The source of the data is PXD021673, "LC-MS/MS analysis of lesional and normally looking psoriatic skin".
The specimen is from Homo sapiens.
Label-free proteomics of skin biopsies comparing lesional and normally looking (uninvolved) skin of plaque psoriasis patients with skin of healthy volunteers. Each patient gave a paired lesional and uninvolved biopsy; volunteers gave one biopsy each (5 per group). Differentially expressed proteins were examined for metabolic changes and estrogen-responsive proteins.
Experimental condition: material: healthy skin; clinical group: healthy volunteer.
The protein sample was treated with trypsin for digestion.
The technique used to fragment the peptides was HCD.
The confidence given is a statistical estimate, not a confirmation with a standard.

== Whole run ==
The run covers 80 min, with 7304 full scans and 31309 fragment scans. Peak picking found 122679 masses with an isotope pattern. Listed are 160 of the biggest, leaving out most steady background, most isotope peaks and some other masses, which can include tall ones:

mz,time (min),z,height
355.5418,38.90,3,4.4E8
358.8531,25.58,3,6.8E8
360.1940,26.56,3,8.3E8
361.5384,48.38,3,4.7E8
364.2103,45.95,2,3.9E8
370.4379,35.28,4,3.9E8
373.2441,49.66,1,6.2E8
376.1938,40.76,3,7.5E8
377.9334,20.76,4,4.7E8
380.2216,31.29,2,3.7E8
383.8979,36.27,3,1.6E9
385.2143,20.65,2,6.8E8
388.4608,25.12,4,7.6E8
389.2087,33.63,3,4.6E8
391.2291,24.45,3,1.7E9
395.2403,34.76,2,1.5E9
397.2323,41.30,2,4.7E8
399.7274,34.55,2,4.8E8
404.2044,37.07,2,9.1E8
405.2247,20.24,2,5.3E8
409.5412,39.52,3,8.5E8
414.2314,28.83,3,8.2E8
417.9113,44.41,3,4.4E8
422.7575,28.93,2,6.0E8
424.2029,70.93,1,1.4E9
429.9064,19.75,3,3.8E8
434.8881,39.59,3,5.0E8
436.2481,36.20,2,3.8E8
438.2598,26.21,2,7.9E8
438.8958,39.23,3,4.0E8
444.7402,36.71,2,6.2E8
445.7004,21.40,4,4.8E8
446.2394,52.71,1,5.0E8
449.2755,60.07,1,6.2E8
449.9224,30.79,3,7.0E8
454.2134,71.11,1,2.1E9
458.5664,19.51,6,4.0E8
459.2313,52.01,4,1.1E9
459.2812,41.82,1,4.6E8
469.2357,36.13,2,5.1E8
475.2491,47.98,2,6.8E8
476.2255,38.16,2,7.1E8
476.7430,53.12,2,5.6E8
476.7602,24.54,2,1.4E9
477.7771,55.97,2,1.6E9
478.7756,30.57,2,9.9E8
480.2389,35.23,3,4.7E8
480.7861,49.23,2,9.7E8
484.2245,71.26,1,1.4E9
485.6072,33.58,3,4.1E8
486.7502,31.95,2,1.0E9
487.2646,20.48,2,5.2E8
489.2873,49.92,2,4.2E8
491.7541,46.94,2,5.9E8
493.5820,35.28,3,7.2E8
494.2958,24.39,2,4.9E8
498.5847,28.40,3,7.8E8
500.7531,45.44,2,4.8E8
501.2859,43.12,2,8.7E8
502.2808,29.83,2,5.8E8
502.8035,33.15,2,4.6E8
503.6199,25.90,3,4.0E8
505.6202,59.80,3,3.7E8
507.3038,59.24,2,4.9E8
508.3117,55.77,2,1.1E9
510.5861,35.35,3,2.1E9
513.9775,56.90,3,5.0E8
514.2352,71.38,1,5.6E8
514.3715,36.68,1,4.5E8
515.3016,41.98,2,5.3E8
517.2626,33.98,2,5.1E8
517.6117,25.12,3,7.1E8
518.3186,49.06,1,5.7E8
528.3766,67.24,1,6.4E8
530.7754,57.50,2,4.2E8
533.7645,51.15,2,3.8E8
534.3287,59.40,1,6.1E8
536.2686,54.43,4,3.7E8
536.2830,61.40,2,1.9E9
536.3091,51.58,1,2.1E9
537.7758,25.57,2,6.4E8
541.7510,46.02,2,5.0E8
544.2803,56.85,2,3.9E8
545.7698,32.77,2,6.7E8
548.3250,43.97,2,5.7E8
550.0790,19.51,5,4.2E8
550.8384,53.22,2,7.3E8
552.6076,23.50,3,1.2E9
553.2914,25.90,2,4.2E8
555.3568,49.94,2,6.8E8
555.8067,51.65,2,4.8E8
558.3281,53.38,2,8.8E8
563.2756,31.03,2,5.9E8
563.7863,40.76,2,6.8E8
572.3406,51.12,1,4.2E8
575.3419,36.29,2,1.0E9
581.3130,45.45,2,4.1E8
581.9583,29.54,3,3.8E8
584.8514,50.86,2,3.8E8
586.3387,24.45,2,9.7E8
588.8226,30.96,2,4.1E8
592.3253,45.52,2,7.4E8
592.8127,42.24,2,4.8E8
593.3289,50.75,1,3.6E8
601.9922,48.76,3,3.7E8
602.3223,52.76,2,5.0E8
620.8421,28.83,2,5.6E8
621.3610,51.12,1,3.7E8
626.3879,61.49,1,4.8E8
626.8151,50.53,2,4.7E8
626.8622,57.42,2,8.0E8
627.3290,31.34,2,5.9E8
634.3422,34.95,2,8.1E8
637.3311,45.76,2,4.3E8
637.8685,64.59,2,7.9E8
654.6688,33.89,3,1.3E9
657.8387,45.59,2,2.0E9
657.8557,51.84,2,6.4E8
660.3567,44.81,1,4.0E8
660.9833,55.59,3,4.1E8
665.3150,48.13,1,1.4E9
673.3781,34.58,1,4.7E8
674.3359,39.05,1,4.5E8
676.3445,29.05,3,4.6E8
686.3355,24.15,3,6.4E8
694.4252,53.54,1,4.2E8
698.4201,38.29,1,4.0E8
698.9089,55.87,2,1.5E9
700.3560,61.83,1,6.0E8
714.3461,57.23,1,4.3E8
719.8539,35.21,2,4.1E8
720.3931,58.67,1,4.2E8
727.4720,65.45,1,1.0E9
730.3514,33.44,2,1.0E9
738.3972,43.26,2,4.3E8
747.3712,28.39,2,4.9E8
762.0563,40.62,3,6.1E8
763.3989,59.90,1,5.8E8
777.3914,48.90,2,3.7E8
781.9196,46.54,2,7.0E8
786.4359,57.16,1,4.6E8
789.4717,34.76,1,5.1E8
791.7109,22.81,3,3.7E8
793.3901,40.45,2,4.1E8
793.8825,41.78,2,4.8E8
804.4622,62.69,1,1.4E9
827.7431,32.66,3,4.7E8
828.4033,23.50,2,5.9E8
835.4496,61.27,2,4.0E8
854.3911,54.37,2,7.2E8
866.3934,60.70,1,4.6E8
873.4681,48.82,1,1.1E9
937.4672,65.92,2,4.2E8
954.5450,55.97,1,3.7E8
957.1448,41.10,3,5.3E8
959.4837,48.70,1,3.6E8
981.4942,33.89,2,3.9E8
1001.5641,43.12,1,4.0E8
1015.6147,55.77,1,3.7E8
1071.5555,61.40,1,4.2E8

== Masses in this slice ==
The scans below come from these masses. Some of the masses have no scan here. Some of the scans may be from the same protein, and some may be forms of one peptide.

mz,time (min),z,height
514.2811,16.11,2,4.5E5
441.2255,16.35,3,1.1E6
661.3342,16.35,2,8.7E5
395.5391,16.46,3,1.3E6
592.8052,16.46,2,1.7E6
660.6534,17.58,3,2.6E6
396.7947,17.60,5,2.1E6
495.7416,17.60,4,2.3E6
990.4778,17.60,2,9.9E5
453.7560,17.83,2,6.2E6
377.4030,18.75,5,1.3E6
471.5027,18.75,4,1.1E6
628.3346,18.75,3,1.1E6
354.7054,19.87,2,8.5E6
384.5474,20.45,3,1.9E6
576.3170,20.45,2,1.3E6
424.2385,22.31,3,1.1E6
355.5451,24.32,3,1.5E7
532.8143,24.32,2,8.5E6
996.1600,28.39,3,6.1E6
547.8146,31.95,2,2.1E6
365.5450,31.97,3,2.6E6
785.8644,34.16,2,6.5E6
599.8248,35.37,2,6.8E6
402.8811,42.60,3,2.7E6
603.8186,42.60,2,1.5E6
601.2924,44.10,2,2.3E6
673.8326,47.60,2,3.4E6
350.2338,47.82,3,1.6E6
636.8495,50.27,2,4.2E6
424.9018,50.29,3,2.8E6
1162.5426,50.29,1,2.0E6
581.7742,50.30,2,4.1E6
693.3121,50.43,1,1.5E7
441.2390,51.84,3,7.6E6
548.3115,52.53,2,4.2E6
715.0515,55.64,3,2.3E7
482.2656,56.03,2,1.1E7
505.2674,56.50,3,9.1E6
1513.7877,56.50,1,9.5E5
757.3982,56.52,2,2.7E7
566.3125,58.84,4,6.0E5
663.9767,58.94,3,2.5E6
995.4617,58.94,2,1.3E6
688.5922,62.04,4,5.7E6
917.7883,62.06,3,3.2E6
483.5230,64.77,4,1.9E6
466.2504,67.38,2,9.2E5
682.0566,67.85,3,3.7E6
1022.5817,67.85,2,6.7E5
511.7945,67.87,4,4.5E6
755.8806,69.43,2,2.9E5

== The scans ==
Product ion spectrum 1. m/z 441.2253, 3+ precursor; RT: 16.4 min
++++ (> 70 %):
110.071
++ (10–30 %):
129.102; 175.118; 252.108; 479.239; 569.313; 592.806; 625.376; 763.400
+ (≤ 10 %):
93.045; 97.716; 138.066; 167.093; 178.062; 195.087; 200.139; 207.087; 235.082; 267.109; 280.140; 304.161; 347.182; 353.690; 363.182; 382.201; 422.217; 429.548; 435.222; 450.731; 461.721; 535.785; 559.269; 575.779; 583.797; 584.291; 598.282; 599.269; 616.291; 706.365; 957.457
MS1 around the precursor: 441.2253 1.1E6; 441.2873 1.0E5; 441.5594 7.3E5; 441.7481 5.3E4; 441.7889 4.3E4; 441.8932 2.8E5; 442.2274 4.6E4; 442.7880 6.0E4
Best candidate: HNLGHGHKHER (99%)
Peaks accounted for: [(110.071, "imm. H"), (167.093, "GH-CO internal"), (175.118, "y1"), (195.087, "GH internal"), (235.082, "b2-NH3"), (252.108, "b2"), (267.109, "HE internal"), (280.140, "b5++"), (304.161, "y2"), (347.182, "b3-H2O"), (353.690, "y5++"), (382.201, "y6++"), (422.217, "b4"), (435.222, "precursor-H2O+++"), (450.731, "y7++"), (479.239, "y8++"), (535.785, "y9++"), (559.269, "b5"), (569.313, "y4"), (583.797, "y10-H2O++"), (584.291, "y10-NH3++"), (592.806, "y10++"), (598.282, "b6-H2O"), (599.269, "b6-NH3"), (616.291, "b6"), (706.365, "y5"), (763.400, "y6"), (957.457, "y8")]

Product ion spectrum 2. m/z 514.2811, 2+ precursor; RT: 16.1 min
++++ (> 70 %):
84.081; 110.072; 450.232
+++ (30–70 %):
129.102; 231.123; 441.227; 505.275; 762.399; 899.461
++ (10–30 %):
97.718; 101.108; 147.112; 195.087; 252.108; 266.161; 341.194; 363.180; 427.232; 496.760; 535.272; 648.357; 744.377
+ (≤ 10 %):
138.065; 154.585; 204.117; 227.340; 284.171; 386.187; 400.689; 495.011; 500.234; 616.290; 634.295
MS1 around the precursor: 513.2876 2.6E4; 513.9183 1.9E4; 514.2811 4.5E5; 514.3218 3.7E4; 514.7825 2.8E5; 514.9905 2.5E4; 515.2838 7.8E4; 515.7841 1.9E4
Best candidate: KHNLGHGHK (99%)
Peaks accounted for: [(84.081, "imm. K-NH3"), (101.108, "a1"), (110.072, "imm. H"), (129.102, "y1-H2O"), (147.112, "y1"), (195.087, "GH internal"), (252.108, "HN internal"), (266.161, "b2"), (284.171, "y2"), (341.194, "y3"), (363.180, "b3-NH3"), (441.227, "b8++"), (450.232, "y8++"), (505.275, "precursor-H2O++"), (535.272, "y5"), (648.357, "y6"), (762.399, "y7"), (899.461, "y8")]

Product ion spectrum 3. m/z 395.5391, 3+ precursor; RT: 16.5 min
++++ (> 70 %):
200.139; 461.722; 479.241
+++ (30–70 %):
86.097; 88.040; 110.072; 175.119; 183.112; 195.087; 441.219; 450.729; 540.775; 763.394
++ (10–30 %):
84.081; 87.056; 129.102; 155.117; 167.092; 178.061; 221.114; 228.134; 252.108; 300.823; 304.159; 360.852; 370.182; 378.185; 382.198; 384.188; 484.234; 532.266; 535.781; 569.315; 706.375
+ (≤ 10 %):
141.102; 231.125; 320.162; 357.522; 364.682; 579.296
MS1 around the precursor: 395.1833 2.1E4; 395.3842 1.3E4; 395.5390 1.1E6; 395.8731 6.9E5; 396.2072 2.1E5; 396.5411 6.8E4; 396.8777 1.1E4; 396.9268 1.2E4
Against scan 1, this peptide measures about 137.06 Da lighter. Recurring here: that scan's y1, y2, y4, y5, y6, y6++, y7++ and y9++. Moved by the same mass: scan 1's b6 to 479.241 (b5 here).
Best candidate: NLGHGHKHER (99%)
Peaks accounted for: [(84.081, "imm. K-NH3"), (86.097, "imm. L/I"), (87.056, "a1"), (110.072, "imm. H"), (167.092, "GH-CO internal"), (175.119, "y1"), (195.087, "GH internal"), (200.139, "a2"), (221.114, "y3++"), (228.134, "b2"), (252.108, "GHG internal"), (300.823, "y7+++"), (304.159, "y2"), (357.522, "y9+++"), (382.198, "y6++"), (441.219, "y3"), (450.729, "y7++"), (479.241, "b5"), (535.781, "y9++"), (569.315, "y4"), (706.375, "y5"), (763.394, "y6")]

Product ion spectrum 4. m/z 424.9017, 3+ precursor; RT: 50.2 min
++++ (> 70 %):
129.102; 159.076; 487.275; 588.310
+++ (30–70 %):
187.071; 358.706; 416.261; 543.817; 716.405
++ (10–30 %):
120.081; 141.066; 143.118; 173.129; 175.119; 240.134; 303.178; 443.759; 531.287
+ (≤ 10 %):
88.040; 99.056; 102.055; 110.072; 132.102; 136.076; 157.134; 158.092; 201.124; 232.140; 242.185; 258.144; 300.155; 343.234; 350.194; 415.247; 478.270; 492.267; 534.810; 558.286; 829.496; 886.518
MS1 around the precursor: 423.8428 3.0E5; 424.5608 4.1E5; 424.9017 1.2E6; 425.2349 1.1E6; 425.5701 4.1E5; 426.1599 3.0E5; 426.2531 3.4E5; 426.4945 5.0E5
Best candidate: DALSGLKGDLAGR (99%)
Peaks accounted for: [(88.040, "a1"), (158.092, "y1-NH3"), (159.076, "a2"), (173.129, "LS-CO internal"), (175.119, "y1"), (187.071, "b2"), (201.124, "LS internal"), (232.140, "y2"), (240.134, "LSG-H2O internal"), (242.185, "LK internal"), (258.144, "LSG internal"), (300.155, "b3"), (303.178, "y3"), (350.194, "y7-NH3++"), (358.706, "y7++"), (415.247, "y8++"), (416.261, "y4"), (443.759, "y9++"), (478.270, "y10-H2O++"), (487.275, "y10++"), (531.287, "y5"), (534.810, "y11-H2O++"), (543.817, "y11++"), (588.310, "y6"), (716.405, "y7"), (829.496, "y8"), (886.518, "y9")]

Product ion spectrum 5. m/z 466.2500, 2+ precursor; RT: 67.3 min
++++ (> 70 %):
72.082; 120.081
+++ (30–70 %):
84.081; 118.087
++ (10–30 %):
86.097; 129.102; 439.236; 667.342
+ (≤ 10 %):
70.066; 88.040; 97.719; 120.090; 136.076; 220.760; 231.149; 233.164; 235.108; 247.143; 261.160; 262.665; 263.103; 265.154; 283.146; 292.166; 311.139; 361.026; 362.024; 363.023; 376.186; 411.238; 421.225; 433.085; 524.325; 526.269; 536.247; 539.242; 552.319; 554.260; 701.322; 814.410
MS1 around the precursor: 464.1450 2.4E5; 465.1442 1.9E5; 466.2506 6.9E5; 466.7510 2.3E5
Best candidate: KYFIDFV (95%)
Peaks accounted for: [(72.082, "imm. V"), (84.081, "imm. K-NH3"), (86.097, "imm. L/I"), (88.040, "imm. D"), (118.087, "y1"), (120.081, "imm. F"), (136.076, "imm. Y"), (233.164, "FI-CO internal"), (235.108, "DF-CO internal"), (247.143, "y2-H2O"), (261.160, "FI internal"), (263.103, "DF internal"), (265.154, "y2"), (283.146, "YF-CO internal"), (292.166, "b2"), (311.139, "YF internal"), (376.186, "FID internal"), (411.238, "a3"), (421.225, "b3-H2O"), (439.236, "b3"), (524.325, "a4"), (552.319, "b4"), (667.342, "b5"), (814.410, "b6")]

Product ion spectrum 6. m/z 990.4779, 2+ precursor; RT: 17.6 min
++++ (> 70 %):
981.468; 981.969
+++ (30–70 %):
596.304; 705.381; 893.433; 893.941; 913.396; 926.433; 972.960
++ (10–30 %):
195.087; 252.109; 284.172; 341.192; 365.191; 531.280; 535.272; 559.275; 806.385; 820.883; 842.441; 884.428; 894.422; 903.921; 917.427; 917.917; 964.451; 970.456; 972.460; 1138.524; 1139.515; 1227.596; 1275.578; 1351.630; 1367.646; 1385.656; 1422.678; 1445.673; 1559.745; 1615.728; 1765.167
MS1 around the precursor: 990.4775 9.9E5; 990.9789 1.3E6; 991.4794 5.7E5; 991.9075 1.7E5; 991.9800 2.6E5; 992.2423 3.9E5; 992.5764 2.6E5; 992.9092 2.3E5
Best candidate: GHGLGHGHEQQHGLGHGHK (99%)
Peaks accounted for: [(195.087, "b2"), (252.109, "b3"), (284.172, "y2"), (341.192, "y3"), (365.191, "b4"), (531.280, "a6"), (535.272, "y5"), (559.275, "b6"), (705.381, "y7"), (842.441, "y8"), (884.428, "y17-H2O++"), (893.433, "y17++"), (893.941, "y17++ iso1"), (917.427, "b18++"), (981.468, "precursor-H2O++"), (981.969, "precursor-NH3++"), (1138.524, "b11"), (1227.596, "y11"), (1275.578, "b12"), (1445.673, "b14")]

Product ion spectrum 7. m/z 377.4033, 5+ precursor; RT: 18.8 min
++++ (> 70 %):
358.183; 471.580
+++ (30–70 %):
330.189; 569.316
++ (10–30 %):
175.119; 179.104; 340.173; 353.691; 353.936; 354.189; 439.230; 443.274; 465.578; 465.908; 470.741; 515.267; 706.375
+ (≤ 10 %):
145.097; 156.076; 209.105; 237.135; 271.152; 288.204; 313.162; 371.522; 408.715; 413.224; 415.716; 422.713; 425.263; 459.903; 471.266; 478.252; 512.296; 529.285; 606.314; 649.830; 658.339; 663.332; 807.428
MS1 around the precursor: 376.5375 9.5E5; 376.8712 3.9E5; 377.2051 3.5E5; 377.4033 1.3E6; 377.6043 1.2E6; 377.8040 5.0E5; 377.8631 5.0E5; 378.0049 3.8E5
Best candidate: RGGSLPSRHQTHGSHLR (99%)
Peaks accounted for: [(175.119, "y1"), (271.152, "b3"), (288.204, "y2"), (330.189, "a4"), (340.173, "b4-H2O"), (353.691, "y6++"), (358.183, "b4"), (425.263, "y3"), (439.230, "y11+++"), (443.274, "a5"), (471.266, "b5"), (471.580, "y12+++"), (478.252, "PSRH internal"), (512.296, "y4"), (569.316, "y5"), (606.314, "y10-NH3++"), (649.830, "y11-NH3++"), (658.339, "y11++"), (706.375, "y6"), (807.428, "y7")]

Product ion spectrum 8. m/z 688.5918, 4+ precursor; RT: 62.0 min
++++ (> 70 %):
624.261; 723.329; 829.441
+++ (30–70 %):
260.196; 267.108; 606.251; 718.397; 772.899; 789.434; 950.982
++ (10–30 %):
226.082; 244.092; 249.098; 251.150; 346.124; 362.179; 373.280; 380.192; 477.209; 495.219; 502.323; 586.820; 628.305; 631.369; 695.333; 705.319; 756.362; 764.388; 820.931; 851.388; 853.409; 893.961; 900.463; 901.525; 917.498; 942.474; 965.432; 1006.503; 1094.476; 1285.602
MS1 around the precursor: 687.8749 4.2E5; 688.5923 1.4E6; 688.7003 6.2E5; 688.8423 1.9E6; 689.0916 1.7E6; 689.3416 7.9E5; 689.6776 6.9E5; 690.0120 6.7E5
Best candidate: EHIDEVQNEIDRLNEQASEEILK (99%)
Peaks accounted for: [(226.082, "NE-H2O internal"), (244.092, "NE internal"), (249.098, "b2-H2O"), (251.150, "HI internal"), (260.196, "y2"), (267.108, "b2"), (346.124, "SEE internal"), (362.179, "b3-H2O"), (373.280, "y3"), (380.192, "b3"), (477.209, "b4-H2O"), (495.219, "b4"), (502.323, "y4"), (606.251, "b5-H2O"), (624.261, "b5"), (631.369, "y5"), (695.333, "a6"), (705.319, "b6-H2O"), (718.397, "y6"), (723.329, "b6"), (764.388, "y13-NH3++"), (772.899, "y13++"), (789.434, "y7"), (820.931, "y14-NH3++"), (829.441, "y14++"), (851.388, "b7"), (853.409, "b14++"), (893.961, "y15++"), (900.463, "y8-NH3"), (917.498, "y8"), (942.474, "y16-NH3++"), (950.982, "y16++"), (965.432, "b8"), (1006.503, "y17-NH3++"), (1094.476, "b9")]

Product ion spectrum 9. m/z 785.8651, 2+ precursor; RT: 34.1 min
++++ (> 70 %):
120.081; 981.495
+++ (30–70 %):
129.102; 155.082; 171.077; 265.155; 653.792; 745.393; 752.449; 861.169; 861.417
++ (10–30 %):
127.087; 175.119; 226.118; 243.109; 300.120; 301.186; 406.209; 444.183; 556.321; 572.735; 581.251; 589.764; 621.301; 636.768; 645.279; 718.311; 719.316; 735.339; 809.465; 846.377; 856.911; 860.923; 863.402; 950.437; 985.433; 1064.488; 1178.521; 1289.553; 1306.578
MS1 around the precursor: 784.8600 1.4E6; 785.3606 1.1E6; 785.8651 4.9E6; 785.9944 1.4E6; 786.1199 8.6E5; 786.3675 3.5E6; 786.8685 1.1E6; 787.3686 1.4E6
Best candidate: KYNSQNQSNNQFV (99%)
Peaks accounted for: [(120.081, "imm. F"), (265.155, "y2"), (406.209, "b3"), (444.183, "NSQN internal"), (581.251, "b10-NH3++"), (589.764, "b10++"), (621.301, "b5"), (645.279, "b11-NH3++"), (653.792, "b11++"), (718.311, "b6-NH3"), (735.339, "b6"), (846.377, "b7-NH3"), (863.402, "b7"), (950.437, "b8"), (1064.488, "b9"), (1178.521, "b10"), (1289.553, "b11-NH3"), (1306.578, "b11")]

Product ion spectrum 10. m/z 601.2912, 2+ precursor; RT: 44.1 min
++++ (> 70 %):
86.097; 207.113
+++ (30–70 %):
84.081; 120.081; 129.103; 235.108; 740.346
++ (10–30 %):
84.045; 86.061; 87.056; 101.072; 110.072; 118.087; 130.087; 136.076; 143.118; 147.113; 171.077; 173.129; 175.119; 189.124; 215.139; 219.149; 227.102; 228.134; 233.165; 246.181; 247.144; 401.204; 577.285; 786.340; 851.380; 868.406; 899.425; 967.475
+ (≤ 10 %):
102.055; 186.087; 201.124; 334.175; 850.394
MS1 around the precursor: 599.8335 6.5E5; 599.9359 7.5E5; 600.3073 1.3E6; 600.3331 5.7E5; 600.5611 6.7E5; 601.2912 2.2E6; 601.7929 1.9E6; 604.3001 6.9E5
Best candidate: SFVQYSDEVK (99%)
Peaks accounted for: [(84.045, "imm. E-H2O"), (84.081, "imm. K-NH3"), (101.072, "imm. Q"), (102.055, "imm. E"), (120.081, "imm. F"), (129.103, "y1-H2O"), (130.087, "y1-NH3"), (136.076, "imm. Y"), (147.113, "y1"), (207.113, "a2"), (219.149, "FV-CO internal"), (228.134, "VQ internal"), (235.108, "b2"), (246.181, "y2"), (247.144, "FV internal"), (334.175, "b3"), (577.285, "y5"), (740.346, "y6"), (850.394, "y7-H2O"), (851.380, "y7-NH3"), (868.406, "y7"), (967.475, "y8")]

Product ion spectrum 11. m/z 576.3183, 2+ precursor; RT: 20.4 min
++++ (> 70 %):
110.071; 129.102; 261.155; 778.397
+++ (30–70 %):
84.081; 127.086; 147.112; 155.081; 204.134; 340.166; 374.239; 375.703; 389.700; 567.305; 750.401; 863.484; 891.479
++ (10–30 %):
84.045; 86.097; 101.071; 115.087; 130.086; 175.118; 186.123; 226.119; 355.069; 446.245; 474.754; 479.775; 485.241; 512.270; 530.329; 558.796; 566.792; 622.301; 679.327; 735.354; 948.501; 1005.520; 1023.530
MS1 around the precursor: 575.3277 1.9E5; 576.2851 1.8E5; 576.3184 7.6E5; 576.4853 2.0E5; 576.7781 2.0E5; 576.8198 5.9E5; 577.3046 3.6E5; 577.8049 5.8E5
Best candidate: AQREHGVLGGK (99%)
Peaks accounted for: [(84.045, "imm. E-H2O"), (84.081, "imm. K-NH3"), (86.097, "imm. L/I"), (101.071, "imm. Q"), (110.071, "imm. H"), (129.102, "y1-H2O"), (130.086, "y1-NH3"), (147.112, "y1"), (186.123, "y2-H2O"), (204.134, "y2"), (261.155, "y3"), (340.166, "b6++"), (374.239, "y4"), (389.700, "b7++"), (446.245, "b8++"), (474.754, "b9++"), (485.241, "b4"), (530.329, "y6"), (622.301, "b5"), (679.327, "b6"), (750.401, "a7"), (778.397, "b7"), (863.484, "a8"), (891.479, "b8"), (948.501, "b9"), (1005.520, "b10")]

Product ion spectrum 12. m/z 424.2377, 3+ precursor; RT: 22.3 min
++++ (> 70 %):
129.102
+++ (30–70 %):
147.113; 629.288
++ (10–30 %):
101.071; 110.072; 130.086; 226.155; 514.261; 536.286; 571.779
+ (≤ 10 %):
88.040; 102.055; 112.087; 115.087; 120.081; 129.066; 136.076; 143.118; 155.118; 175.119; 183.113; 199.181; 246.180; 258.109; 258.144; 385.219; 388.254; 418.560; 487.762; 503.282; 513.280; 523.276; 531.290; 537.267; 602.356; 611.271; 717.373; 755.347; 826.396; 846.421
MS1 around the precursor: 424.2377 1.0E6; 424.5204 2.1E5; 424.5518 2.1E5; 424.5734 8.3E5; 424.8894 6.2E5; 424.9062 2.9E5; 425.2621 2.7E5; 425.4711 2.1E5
Best candidate: KAPKEDVDAAVK (99%)
Peaks accounted for: [(88.040, "imm. D"), (102.055, "imm. E"), (129.102, "y1-H2O"), (130.086, "y1-NH3"), (147.113, "y1"), (183.113, "b2-NH3"), (246.180, "y2"), (258.109, "DAA internal"), (388.254, "y4"), (418.560, "precursor-NH3+++"), (487.762, "y9++"), (503.282, "y5"), (536.286, "y10++"), (602.356, "y6"), (717.373, "y7"), (846.421, "y8")]
Likely interfering peptide: RVEEDIQQQK, 3+, precursor 424.89. Ions: b3 385.219, b4 514.261, y4 531.290, b5 629.288

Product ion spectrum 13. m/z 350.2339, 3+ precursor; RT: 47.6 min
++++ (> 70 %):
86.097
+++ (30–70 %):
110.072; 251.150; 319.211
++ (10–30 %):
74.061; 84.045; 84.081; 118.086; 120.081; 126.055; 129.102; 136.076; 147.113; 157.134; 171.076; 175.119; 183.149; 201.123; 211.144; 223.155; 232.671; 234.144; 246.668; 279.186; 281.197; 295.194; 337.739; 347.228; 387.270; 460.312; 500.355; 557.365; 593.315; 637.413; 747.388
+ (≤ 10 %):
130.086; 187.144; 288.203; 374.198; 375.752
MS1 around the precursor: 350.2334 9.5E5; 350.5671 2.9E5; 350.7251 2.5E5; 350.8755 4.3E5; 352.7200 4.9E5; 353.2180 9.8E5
Best candidate: HIKLPLLSK (99%)
Peaks accounted for: [(74.061, "y1++"), (84.081, "imm. K-NH3"), (86.097, "imm. L/I"), (110.072, "imm. H"), (129.102, "y1-H2O"), (130.086, "y1-NH3"), (147.113, "y1"), (183.149, "LP-CO internal"), (201.123, "LS internal"), (211.144, "LP internal"), (223.155, "a2"), (234.144, "y2"), (246.668, "b4++"), (251.150, "b2"), (279.186, "y5++"), (295.194, "b5++"), (347.228, "y3"), (460.312, "y4"), (557.365, "y5")]

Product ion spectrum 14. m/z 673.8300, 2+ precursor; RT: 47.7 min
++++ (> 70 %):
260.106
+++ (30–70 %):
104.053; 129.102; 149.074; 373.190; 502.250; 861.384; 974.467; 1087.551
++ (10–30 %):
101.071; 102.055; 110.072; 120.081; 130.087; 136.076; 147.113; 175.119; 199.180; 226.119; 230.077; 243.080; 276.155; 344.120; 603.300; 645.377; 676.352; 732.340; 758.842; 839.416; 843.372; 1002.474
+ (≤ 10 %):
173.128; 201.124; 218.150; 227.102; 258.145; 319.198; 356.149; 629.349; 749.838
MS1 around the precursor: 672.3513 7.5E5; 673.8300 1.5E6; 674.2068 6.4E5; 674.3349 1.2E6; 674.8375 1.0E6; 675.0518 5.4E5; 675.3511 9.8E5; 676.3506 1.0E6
Best candidate: MQLLEETPEEK (99%)
Peaks accounted for: [(101.071, "imm. Q"), (102.055, "imm. E"), (104.053, "imm. M"), (129.102, "y1-H2O"), (130.087, "y1-NH3"), (147.113, "y1"), (227.102, "PE internal"), (243.080, "b2-NH3"), (258.145, "y2-H2O"), (260.106, "b2"), (276.155, "y2"), (373.190, "b3"), (502.250, "y4"), (603.300, "y5"), (732.340, "y6"), (843.372, "y7-H2O"), (861.384, "y7"), (974.467, "y8"), (1087.551, "y9")]

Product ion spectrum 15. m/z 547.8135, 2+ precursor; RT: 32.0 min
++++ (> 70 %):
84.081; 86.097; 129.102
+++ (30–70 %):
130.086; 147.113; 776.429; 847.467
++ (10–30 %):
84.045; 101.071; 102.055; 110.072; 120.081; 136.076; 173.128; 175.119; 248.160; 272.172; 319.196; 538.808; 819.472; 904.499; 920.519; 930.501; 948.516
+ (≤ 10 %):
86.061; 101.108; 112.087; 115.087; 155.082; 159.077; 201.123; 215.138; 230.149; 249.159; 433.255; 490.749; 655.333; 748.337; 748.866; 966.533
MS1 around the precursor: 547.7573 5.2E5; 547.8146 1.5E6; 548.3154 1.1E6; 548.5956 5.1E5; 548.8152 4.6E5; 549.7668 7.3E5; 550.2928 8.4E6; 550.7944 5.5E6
Best candidate: LYRITEATK (99%)
Peaks accounted for: [(84.045, "imm. E-H2O"), (84.081, "imm. K-NH3"), (86.097, "imm. L/I"), (101.108, "imm. K"), (102.055, "imm. E"), (112.087, "imm. R-NH3"), (129.102, "y1-H2O"), (130.086, "y1-NH3"), (136.076, "imm. Y"), (147.113, "y1"), (215.138, "IT internal"), (230.149, "y2-H2O"), (248.160, "y2"), (249.159, "a2"), (319.196, "y3"), (433.255, "b3"), (538.808, "precursor-H2O++"), (776.429, "b6"), (819.472, "a7"), (847.467, "b7"), (920.519, "a8"), (930.501, "b8-H2O"), (948.516, "b8")]

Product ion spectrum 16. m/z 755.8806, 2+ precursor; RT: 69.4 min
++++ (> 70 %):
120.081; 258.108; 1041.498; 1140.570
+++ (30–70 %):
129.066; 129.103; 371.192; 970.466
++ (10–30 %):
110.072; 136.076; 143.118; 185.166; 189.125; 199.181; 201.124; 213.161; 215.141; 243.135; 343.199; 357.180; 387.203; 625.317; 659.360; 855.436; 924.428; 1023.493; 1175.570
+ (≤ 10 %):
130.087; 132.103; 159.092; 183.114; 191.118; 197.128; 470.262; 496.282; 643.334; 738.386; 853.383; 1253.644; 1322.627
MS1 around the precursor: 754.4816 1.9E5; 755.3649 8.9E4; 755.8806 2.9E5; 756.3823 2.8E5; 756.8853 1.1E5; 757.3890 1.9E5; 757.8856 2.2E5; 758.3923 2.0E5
Best candidate: GAEIVADTFRDFAV (99%)
Peaks accounted for: [(120.081, "imm. F"), (129.066, "b2"), (185.166, "IV-CO internal"), (189.125, "y2"), (213.161, "IV internal"), (215.141, "EI-CO internal"), (243.135, "EI internal"), (258.108, "b3"), (343.199, "a4"), (371.192, "b4"), (470.262, "b5"), (855.436, "y7"), (970.466, "y8"), (1023.493, "y9-H2O"), (1041.498, "y9"), (1140.570, "y10"), (1175.570, "b11"), (1253.644, "y11"), (1322.627, "b12")]

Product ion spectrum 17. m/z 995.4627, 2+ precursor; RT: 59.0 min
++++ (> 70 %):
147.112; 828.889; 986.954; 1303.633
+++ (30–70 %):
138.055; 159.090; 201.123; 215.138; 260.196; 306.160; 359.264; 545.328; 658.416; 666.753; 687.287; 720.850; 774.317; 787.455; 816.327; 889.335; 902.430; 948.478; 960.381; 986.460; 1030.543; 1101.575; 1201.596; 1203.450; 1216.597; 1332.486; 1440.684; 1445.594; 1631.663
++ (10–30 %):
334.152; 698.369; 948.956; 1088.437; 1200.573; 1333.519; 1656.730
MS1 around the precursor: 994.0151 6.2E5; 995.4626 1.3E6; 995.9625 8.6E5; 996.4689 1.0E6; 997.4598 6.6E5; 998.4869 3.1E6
Best candidate: WFTDHSDAGADELGEVIK (99%)
Peaks accounted for: [(147.112, "y1"), (159.090, "imm. W"), (260.196, "y2"), (306.160, "a2"), (334.152, "b2"), (359.264, "y3"), (545.328, "y5"), (658.416, "y6"), (666.753, "b12++"), (687.287, "b5"), (720.850, "y14++"), (774.317, "b6"), (787.455, "y7"), (816.327, "b15++"), (828.889, "y16++"), (889.335, "b7"), (902.430, "y17++"), (960.381, "b8"), (986.460, "precursor-H2O++"), (986.954, "precursor-NH3++"), (1030.543, "y10"), (1088.437, "b10"), (1101.575, "y11"), (1203.450, "b11"), (1216.597, "y12"), (1303.633, "y13"), (1440.684, "y14"), (1445.594, "b13"), (1631.663, "b15")]

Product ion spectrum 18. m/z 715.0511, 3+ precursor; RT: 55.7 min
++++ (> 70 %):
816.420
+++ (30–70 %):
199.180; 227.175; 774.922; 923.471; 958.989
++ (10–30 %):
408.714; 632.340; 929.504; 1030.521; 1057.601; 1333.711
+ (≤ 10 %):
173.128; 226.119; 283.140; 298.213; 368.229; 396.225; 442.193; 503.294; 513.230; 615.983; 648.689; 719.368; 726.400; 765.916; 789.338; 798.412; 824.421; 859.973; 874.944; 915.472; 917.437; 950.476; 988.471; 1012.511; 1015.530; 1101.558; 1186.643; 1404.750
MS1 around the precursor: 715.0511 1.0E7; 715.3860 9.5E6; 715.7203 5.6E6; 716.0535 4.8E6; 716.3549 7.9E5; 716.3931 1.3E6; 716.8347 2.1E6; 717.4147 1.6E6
Best candidate: LLAPTNEAFEKIPSETLNR (99%)
Peaks accounted for: [(199.180, "a2"), (227.175, "b2"), (298.213, "b3"), (408.714, "y7++"), (442.193, "PTNE internal"), (503.294, "y4"), (513.230, "PTNEA internal"), (615.983, "y16+++"), (632.340, "y5"), (719.368, "y6"), (798.412, "y7-H2O"), (816.420, "y7"), (824.421, "y14++"), (874.944, "y15++"), (923.471, "y16++"), (929.504, "y8"), (950.476, "y17-NH3++"), (958.989, "y17++"), (1015.530, "y18++"), (1057.601, "y9"), (1186.643, "y10"), (1333.711, "y11"), (1404.750, "y12")]

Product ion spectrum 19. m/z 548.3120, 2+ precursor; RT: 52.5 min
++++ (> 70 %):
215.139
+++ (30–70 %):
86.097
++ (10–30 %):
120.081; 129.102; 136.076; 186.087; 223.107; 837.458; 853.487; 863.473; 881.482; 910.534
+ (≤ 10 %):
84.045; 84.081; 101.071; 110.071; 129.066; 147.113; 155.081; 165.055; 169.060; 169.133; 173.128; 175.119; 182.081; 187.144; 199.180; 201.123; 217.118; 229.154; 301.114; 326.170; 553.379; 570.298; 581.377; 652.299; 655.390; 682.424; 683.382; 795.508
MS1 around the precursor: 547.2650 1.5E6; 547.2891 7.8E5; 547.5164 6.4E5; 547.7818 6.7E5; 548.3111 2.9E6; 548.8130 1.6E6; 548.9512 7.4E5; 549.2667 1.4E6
Best candidate: GQDIRIPTPV (99%)
Peaks accounted for: [(84.045, "imm. Q-NH3"), (86.097, "imm. L/I"), (101.071, "imm. Q"), (169.060, "b2-NH3"), (186.087, "b2"), (215.139, "y2"), (301.114, "b3"), (570.298, "b5"), (655.390, "a6"), (682.424, "y6"), (683.382, "b6"), (795.508, "y7"), (853.487, "a8"), (863.473, "b8-H2O"), (881.482, "b8"), (910.534, "y8")]

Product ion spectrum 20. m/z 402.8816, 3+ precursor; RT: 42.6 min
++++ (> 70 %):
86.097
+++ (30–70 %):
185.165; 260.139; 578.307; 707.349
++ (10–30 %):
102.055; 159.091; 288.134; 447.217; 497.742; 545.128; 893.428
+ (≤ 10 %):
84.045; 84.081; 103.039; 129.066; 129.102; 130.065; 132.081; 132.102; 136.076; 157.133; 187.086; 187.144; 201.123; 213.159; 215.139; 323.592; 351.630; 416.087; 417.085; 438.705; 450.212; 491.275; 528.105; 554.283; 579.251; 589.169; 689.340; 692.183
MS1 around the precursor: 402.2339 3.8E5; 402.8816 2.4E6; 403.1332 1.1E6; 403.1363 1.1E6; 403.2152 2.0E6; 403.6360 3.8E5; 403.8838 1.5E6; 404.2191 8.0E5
Best candidate: VLTWESGMRK (99%)
Peaks accounted for: [(84.045, "imm. E-H2O"), (84.081, "imm. K-NH3"), (86.097, "imm. L/I"), (102.055, "imm. E"), (129.102, "y1-H2O"), (159.091, "imm. W"), (185.165, "a2"), (187.144, "LT-CO internal"), (213.159, "b2"), (215.139, "LT internal"), (260.139, "TW-CO internal"), (288.134, "TW internal"), (438.705, "y7-NH3++"), (447.217, "y7++"), (491.275, "y4"), (497.742, "y8++"), (554.283, "y9++"), (578.307, "y5"), (689.340, "y6-H2O"), (707.349, "y6"), (893.428, "y7")]

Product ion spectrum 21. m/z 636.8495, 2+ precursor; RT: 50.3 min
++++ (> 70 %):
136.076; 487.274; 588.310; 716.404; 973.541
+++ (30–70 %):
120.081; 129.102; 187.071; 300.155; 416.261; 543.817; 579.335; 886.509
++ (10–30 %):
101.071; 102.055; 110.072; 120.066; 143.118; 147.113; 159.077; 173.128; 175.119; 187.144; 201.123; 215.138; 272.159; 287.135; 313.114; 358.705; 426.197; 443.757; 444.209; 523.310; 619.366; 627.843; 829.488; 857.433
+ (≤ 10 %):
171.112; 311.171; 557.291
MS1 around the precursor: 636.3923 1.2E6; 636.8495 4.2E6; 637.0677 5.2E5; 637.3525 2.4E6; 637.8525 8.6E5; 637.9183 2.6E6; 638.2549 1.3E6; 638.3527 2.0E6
The same neutral mass as scan 4, at another charge and at about the same time. The peaks in common include scan 4's y6, y7, y7++, y8, y9, y9++, y10++ and y11++.
Best candidate: DALSGLKGDLAGR (99%)
Peaks accounted for: [(143.118, "GL-CO internal"), (159.077, "a2"), (171.112, "GL internal"), (173.128, "LS-CO internal"), (175.119, "y1"), (187.071, "b2"), (201.123, "LS internal"), (272.159, "a3"), (300.155, "b3"), (358.705, "y7++"), (416.261, "y4"), (426.197, "b5-H2O"), (443.757, "y9++"), (444.209, "b5"), (487.274, "y10++"), (543.817, "y11++"), (557.291, "b6"), (579.335, "y12++"), (588.310, "y6"), (627.843, "precursor-H2O++"), (716.404, "y7"), (829.488, "y8"), (857.433, "b9"), (886.509, "y9"), (973.541, "y10")]

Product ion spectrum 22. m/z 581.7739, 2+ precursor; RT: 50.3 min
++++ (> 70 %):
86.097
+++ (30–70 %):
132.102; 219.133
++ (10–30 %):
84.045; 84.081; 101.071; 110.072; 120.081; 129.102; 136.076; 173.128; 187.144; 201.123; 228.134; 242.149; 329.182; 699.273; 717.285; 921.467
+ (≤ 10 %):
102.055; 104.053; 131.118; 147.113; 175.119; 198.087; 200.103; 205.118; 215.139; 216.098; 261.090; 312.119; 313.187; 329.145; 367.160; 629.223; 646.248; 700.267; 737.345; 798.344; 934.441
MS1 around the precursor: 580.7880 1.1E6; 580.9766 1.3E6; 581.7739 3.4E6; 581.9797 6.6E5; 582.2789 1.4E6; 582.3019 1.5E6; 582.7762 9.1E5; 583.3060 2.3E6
Best candidate: QAEMEGAVQSI (99%)
Peaks accounted for: [(84.045, "imm. E-H2O"), (86.097, "imm. L/I"), (101.071, "a1"), (102.055, "imm. E"), (104.053, "imm. M"), (132.102, "y1"), (198.087, "QS-H2O internal"), (200.103, "b2"), (201.123, "y2-H2O"), (216.098, "QS internal"), (219.133, "y2"), (228.134, "VQ internal"), (261.090, "EM internal"), (312.119, "b3-NH3"), (329.145, "b3"), (329.182, "y3-H2O"), (629.223, "b6-NH3"), (646.248, "b6"), (699.273, "b7-H2O"), (717.285, "b7"), (798.344, "b8-H2O")]

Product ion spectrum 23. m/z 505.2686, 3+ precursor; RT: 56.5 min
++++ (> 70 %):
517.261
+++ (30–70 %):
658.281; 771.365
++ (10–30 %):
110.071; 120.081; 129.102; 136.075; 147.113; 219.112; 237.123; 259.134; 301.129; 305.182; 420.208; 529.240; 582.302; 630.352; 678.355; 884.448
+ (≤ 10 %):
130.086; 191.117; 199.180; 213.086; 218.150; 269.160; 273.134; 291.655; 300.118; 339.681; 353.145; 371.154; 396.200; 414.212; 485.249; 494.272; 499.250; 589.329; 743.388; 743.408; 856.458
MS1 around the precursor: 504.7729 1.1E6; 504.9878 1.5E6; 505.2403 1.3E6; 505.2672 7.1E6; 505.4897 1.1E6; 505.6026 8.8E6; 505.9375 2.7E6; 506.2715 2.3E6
Best candidate: HYIDELLIPDSAK (99%)
Peaks accounted for: [(110.071, "imm. H"), (129.102, "y1-H2O"), (130.086, "y1-NH3"), (136.075, "imm. Y"), (147.113, "y1"), (213.086, "PD internal"), (218.150, "y2"), (259.134, "y5++"), (273.134, "a2"), (300.118, "PDS internal"), (301.129, "b2"), (305.182, "y3"), (371.154, "PDSA internal"), (396.200, "b3-H2O"), (414.212, "b3"), (420.208, "y4"), (499.250, "y5-H2O"), (517.261, "y5"), (529.240, "b4"), (658.281, "b5"), (771.365, "b6"), (856.458, "a7"), (884.448, "b7")]

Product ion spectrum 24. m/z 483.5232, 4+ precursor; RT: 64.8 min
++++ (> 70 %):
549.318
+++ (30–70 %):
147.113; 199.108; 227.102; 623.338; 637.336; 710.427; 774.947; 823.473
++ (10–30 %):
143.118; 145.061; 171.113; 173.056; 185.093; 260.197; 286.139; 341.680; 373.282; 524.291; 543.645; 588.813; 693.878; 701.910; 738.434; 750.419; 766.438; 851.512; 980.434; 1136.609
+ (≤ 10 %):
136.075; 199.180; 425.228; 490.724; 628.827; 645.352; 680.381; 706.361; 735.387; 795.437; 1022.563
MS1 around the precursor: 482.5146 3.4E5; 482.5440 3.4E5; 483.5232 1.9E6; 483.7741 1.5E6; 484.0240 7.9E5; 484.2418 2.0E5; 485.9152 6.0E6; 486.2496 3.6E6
Best candidate: LGDPEALRDLLNNHILK (99%)
Peaks accounted for: [(143.118, "a2"), (145.061, "GD-CO internal"), (147.113, "y1"), (171.113, "b2"), (173.056, "GD internal"), (199.108, "PE-CO internal"), (227.102, "PE internal"), (260.197, "y2"), (286.139, "b3"), (373.282, "y3"), (549.318, "y14+++"), (588.813, "b11-NH3++"), (645.352, "b12-H2O++"), (701.910, "y12-NH3++"), (710.427, "y12++"), (766.438, "y13-NH3++"), (774.947, "y13++"), (823.473, "y14++"), (851.512, "y7")]

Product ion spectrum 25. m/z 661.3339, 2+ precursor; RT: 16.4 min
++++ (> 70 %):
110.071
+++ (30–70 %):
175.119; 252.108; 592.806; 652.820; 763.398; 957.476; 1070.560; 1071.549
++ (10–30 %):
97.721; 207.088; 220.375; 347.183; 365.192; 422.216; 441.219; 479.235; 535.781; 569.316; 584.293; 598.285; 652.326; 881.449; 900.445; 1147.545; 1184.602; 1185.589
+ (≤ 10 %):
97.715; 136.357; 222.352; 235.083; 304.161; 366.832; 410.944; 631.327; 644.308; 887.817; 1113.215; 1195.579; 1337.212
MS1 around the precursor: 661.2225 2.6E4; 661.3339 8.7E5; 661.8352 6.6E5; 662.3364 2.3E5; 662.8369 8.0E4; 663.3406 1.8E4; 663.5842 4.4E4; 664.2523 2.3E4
Same neutral mass as scan 1, at another charge and at about the same time. Recurring here: that scan's y1, y2, y4, y6, y8, y8++, y9++ and y10++.
Best candidate: HNLGHGHKHER (99%)
Peaks accounted for: [(110.071, "imm. H"), (175.119, "y1"), (235.083, "b2-NH3"), (252.108, "b2"), (304.161, "y2"), (347.183, "b3-H2O"), (365.192, "b3"), (422.216, "b4"), (441.219, "y3"), (479.235, "y8++"), (535.781, "y9++"), (569.316, "y4"), (584.293, "y10-NH3++"), (592.806, "y10++"), (598.285, "b6-H2O"), (652.326, "precursor-H2O++"), (652.820, "precursor-NH3++"), (763.398, "y6"), (881.449, "b8"), (900.445, "y7"), (957.476, "y8"), (1070.560, "y9"), (1147.545, "b10"), (1184.602, "y10")]

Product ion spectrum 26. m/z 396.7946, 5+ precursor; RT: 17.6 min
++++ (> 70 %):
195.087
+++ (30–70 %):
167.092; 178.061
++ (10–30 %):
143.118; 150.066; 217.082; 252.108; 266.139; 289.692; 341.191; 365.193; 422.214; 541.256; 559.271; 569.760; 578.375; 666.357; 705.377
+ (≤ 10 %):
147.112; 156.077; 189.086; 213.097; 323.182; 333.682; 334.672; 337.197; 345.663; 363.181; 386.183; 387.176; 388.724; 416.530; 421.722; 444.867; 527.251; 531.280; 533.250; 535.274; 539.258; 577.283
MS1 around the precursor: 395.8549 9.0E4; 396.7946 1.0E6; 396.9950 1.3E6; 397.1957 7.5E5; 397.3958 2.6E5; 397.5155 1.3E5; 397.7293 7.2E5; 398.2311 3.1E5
Same neutral mass as scan 6, at another charge and at about the same time. The peaks in common include scan 6's b2, b3, b4, b6, y3, y5 and y7.
Best candidate: GHGLGHGHEQQHGLGHGHK (99%)
Peaks accounted for: [(147.112, "y1"), (167.092, "a2"), (195.087, "b2"), (252.108, "b3"), (323.182, "y3-H2O"), (337.197, "a4"), (341.191, "y3"), (365.193, "b4"), (421.722, "y8++"), (422.214, "b5"), (444.867, "b13+++"), (531.280, "a6"), (535.274, "y5"), (539.258, "y15+++"), (559.271, "b6"), (569.760, "b11++"), (705.377, "y7")]

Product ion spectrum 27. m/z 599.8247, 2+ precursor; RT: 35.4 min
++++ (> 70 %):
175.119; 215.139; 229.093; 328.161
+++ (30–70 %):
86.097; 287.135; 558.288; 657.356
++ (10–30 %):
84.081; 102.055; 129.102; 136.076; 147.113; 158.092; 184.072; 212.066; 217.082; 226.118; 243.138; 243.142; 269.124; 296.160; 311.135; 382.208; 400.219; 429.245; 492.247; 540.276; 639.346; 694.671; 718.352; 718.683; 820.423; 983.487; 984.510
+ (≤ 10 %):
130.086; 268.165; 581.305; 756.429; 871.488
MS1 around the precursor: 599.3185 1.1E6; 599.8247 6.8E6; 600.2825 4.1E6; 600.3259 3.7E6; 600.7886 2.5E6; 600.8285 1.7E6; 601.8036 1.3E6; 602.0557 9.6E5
Best candidate: NNVVSVNKEPV (55%)
Peaks accounted for: [(84.081, "imm. K-NH3"), (102.055, "imm. E"), (212.066, "b2-NH3"), (215.139, "y2"), (229.093, "b2"), (311.135, "b3-NH3"), (328.161, "b3"), (400.219, "NVVS internal"), (429.245, "SVNK internal"), (871.488, "y8"), (984.510, "b9")]

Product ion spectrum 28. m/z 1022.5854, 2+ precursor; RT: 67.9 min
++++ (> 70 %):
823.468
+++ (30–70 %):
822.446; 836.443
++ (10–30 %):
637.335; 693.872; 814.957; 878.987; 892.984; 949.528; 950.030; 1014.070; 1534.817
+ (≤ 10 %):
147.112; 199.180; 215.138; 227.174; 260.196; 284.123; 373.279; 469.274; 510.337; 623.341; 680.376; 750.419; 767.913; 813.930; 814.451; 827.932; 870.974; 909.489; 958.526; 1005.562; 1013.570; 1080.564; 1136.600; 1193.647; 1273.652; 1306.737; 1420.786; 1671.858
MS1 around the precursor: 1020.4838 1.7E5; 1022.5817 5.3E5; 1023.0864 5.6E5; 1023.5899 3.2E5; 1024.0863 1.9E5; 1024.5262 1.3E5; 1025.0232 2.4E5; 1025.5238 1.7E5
Compared with scan 24, the neutral mass is about 113.09 Da heavier. Recurring here: scan 24's y1, y2, y3 and y14++.
Best candidate: ILGDPEALRDLLNNHILK (99%)
Peaks accounted for: [(147.112, "y1"), (199.180, "a2"), (227.174, "b2"), (260.196, "y2"), (373.279, "y3"), (510.337, "y4"), (767.913, "b14++"), (814.957, "y14-NH3++"), (823.468, "y14++"), (827.932, "b15-NH3++"), (836.443, "b15++"), (892.984, "b16++"), (909.489, "y16++"), (949.528, "b17++"), (950.030, "b17++ iso1"), (1013.570, "precursor-H2O++"), (1014.070, "precursor-NH3++"), (1080.564, "b10"), (1193.647, "b11"), (1306.737, "b12"), (1420.786, "b13"), (1534.817, "b14"), (1671.858, "b15")]

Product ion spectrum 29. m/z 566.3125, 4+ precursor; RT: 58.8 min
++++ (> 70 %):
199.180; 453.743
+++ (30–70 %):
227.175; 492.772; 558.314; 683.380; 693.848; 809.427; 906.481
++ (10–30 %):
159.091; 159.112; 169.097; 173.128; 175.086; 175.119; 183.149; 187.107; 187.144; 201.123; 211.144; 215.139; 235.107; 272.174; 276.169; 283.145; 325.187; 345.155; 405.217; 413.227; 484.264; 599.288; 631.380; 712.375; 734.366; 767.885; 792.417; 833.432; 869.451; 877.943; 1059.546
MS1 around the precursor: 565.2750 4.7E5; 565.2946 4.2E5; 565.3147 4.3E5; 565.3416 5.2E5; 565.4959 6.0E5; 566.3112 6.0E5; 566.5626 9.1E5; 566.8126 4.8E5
Best candidate: LLAPLNSVFKDGTPPIDAHTR (99%)
Peaks accounted for: [(159.112, "SV-CO internal"), (169.097, "AP internal"), (175.119, "y1"), (183.149, "PL-CO internal"), (187.107, "SV internal"), (199.180, "a2"), (211.144, "PL internal"), (227.175, "b2"), (276.169, "y2"), (325.187, "PLN internal"), (405.217, "y7++"), (413.227, "y3"), (453.743, "y8++"), (484.264, "y4"), (599.288, "y5"), (712.375, "y6"), (809.427, "y7"), (877.943, "y16++"), (906.481, "y8")]

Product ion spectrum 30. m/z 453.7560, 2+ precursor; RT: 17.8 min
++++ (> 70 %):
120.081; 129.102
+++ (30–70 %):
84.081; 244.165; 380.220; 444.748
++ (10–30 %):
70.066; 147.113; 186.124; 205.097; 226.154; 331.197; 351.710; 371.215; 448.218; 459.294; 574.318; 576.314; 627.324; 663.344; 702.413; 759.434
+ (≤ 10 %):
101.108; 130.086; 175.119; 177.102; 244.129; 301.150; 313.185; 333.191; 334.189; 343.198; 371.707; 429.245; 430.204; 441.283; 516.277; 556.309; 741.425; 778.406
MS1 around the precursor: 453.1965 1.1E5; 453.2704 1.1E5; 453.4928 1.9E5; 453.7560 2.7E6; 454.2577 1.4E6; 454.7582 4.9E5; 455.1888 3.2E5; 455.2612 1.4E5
Best candidate: FGKDKSPK (99%)
Peaks accounted for: [(70.066, "imm. P"), (84.081, "imm. K-NH3"), (101.108, "imm. K"), (120.081, "imm. F"), (129.102, "y1-H2O"), (130.086, "y1-NH3"), (147.113, "y1"), (177.102, "a2"), (186.124, "GK internal"), (205.097, "b2"), (226.154, "y2-H2O"), (244.129, "KD internal"), (244.165, "y2"), (301.150, "GKD internal"), (313.185, "y3-H2O"), (331.197, "y3"), (333.191, "b3"), (343.198, "y6-NH3++"), (351.710, "y6++"), (371.215, "y7-H2O++"), (371.707, "y7-NH3++"), (380.220, "y7++"), (429.245, "GKDK internal"), (430.204, "b4-H2O"), (441.283, "y4-H2O"), (444.748, "precursor-H2O++"), (448.218, "b4"), (459.294, "y4"), (556.309, "y5-H2O"), (574.318, "y5"), (576.314, "b5"), (663.344, "b6"), (702.413, "y6"), (741.425, "y7-H2O"), (759.434, "y7")]

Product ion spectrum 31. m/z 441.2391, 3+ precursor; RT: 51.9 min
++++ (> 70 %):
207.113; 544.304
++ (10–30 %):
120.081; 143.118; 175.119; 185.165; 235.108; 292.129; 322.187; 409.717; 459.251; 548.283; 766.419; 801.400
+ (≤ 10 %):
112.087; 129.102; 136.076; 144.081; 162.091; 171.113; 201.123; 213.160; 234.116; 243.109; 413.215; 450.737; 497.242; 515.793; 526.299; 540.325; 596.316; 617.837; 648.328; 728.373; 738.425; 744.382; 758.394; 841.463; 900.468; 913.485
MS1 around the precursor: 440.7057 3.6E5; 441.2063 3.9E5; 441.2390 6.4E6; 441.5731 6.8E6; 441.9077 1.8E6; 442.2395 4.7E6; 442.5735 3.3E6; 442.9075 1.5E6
Best candidate: SFGLVGGRPEFR (99%)
Peaks accounted for: [(112.087, "imm. R-NH3"), (120.081, "imm. F"), (143.118, "GL-CO internal"), (171.113, "GL internal"), (175.119, "y1"), (185.165, "LV-CO internal"), (207.113, "a2"), (213.160, "LV internal"), (235.108, "b2"), (292.129, "b3"), (322.187, "y2"), (409.717, "y7++"), (450.737, "y8-NH3++"), (459.251, "y8++"), (515.793, "y9++"), (544.304, "y10++"), (548.283, "y4"), (617.837, "y11++"), (744.382, "y6-NH3"), (801.400, "y7-NH3"), (900.468, "y8-NH3")]

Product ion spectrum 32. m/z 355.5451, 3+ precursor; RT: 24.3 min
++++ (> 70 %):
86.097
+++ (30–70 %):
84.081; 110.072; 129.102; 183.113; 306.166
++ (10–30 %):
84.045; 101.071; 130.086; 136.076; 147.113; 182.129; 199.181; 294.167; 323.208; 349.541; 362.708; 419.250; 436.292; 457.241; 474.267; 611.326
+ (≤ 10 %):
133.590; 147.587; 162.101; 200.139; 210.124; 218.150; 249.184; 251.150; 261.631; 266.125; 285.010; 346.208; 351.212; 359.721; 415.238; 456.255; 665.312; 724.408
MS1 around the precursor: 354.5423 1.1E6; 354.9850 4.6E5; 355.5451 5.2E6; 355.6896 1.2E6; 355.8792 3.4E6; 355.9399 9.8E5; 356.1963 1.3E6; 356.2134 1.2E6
Best candidate: QVLLHQQAK (99%)
Peaks accounted for: [(84.045, "imm. Q-NH3"), (84.081, "imm. K-NH3"), (86.097, "imm. L/I"), (101.071, "a1"), (110.072, "imm. H"), (129.102, "y1-H2O"), (130.086, "y1-NH3"), (147.113, "y1"), (200.139, "a2"), (210.124, "b2-H2O"), (218.150, "y2"), (251.150, "LH internal"), (266.125, "HQ internal"), (306.166, "y5++"), (323.208, "b3-H2O"), (346.208, "y3"), (349.541, "precursor-H2O+++"), (351.212, "b6-H2O++"), (362.708, "y6++"), (415.238, "b7-H2O++"), (419.250, "y7++"), (436.292, "b4-H2O"), (456.255, "y4-H2O"), (457.241, "y4-NH3"), (474.267, "y4"), (611.326, "y5"), (724.408, "y6")]

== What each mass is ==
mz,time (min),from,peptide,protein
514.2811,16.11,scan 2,KHNLGHGHK,KNG1
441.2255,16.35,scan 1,HNLGHGHKHER,KNG1
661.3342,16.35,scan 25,HNLGHGHKHER,KNG1
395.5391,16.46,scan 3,NLGHGHKHER,KNG1
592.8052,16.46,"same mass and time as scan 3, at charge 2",NLGHGHKHER,KNG1
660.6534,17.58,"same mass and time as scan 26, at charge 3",GHGLGHGHEQQHGLGHGHK,KNG1
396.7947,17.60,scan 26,GHGLGHGHEQQHGLGHGHK,KNG1
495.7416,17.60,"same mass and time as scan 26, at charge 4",GHGLGHGHEQQHGLGHGHK,KNG1
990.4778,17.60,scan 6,GHGLGHGHEQQHGLGHGHK,KNG1
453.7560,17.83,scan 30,FGKDKSPK,LTF
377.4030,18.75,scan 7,RGGSLPSRHQTHGSHLR,HSPG2
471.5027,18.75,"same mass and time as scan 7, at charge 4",RGGSLPSRHQTHGSHLR,HSPG2
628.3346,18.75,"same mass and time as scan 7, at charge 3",RGGSLPSRHQTHGSHLR,HSPG2
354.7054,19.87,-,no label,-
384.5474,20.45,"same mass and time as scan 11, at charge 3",AQREHGVLGGK,DDAH2
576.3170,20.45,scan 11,AQREHGVLGGK,DDAH2
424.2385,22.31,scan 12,KAPKEDVDAAVK,EPRS1
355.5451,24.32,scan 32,QVLLHQQAK,LTF
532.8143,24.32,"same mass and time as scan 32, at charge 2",QVLLHQQAK,LTF
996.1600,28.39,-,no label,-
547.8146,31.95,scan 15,LYRITEATK,KNG1
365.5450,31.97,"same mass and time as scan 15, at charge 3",LYRITEATK,KNG1
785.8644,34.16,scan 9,KYNSQNQSNNQFV,KNG1
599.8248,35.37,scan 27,NNVVSVNKEPV (uncertain),"TGFBI, if the peptide is right"
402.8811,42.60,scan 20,VLTWESGMRK,COL12A1
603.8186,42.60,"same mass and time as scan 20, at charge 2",VLTWESGMRK,COL12A1
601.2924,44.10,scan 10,SFVQYSDEVK,COL12A1
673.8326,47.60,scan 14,MQLLEETPEEK,PAFAH1B2
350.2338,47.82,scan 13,HIKLPLLSK,CKMT1A
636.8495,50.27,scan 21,DALSGLKGDLAGR,CKMT1A
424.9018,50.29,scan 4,DALSGLKGDLAGR,CKMT1A
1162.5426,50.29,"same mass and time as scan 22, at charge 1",QAEMEGAVQSI,CAVIN1
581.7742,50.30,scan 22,QAEMEGAVQSI,CAVIN1
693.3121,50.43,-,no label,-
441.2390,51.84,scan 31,SFGLVGGRPEFR,HSPG2
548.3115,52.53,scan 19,GQDIRIPTPV,CKMT1A
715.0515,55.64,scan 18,LLAPTNEAFEKIPSETLNR,TGFBI
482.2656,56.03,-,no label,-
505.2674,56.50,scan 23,HYIDELLIPDSAK,TGFBI
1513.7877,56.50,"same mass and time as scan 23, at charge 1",HYIDELLIPDSAK,TGFBI
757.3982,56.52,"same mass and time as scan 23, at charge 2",HYIDELLIPDSAK,TGFBI
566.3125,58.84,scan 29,LLAPLNSVFKDGTPPIDAHTR,TGFBI
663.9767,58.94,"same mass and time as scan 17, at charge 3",WFTDHSDAGADELGEVIK,SET
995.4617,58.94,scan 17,WFTDHSDAGADELGEVIK,SET
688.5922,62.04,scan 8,EHIDEVQNEIDRLNEQASEEILK,SET
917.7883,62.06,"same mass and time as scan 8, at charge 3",EHIDEVQNEIDRLNEQASEEILK,SET
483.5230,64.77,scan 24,LGDPEALRDLLNNHILK,TGFBI
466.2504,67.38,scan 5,KYFIDFV,KNG1
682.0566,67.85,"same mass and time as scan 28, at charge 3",ILGDPEALRDLLNNHILK,TGFBI
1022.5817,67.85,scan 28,ILGDPEALRDLLNNHILK,TGFBI
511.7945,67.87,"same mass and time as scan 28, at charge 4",ILGDPEALRDLLNNHILK,TGFBI
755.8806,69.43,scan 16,GAEIVADTFRDFAV,DDAH2

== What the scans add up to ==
- Scans 1, 2, 3, 5, 6, 9, 15, 25 and 26: 7 peptides of Kininogen-1 (KNG1, P01042). These scans cover residues 43-64, 316-322, 438-449 and 458-476 of its 644 residues.
- Scans 4, 13, 19 and 21: 3 peptides of Creatine kinase U-type, mitochondrial (CKMT1A, P12532). These scans cover residues 193-205, 329-337 and 403-412 of its 417 residues.
- Scans 7 and 31: 2 peptides of Basement membrane-specific heparan sulfate proteoglycan core protein (HSPG2, P98160). These scans cover residues 2666-2682 and 3725-3736 of its 4391 residues.
- Scans 8 and 17: 2 peptides of Protein SET (SET, Q01105). These scans cover residues 46-68 and 205-222 of its 290 residues.
- Scans 10 and 20: 2 peptides of Collagen alpha-1(XII) chain (COL12A1, Q99715). These scans cover residues 2364-2373 and 2414-2423 of its 3063 residues.
- Scans 11 and 16: 2 peptides of Putative hydrolase DDAH2 (DDAH2, O95865). These scans cover residues 41-51 and 148-161 of its 285 residues.
- Scans 18, 23, 24, 28 and 29: 5 peptides of Transforming growth factor-beta-induced protein ig-h3 (TGFBI, Q15582). These scans cover residues 277-313, 365-377 and 412-432 of its 683 residues. Scan 27 may belong here too.
- Scans 30 and 32: 2 peptides of Lactotransferrin (LTF, P02788). These scans cover residues 297-304 and 630-638 of its 710 residues.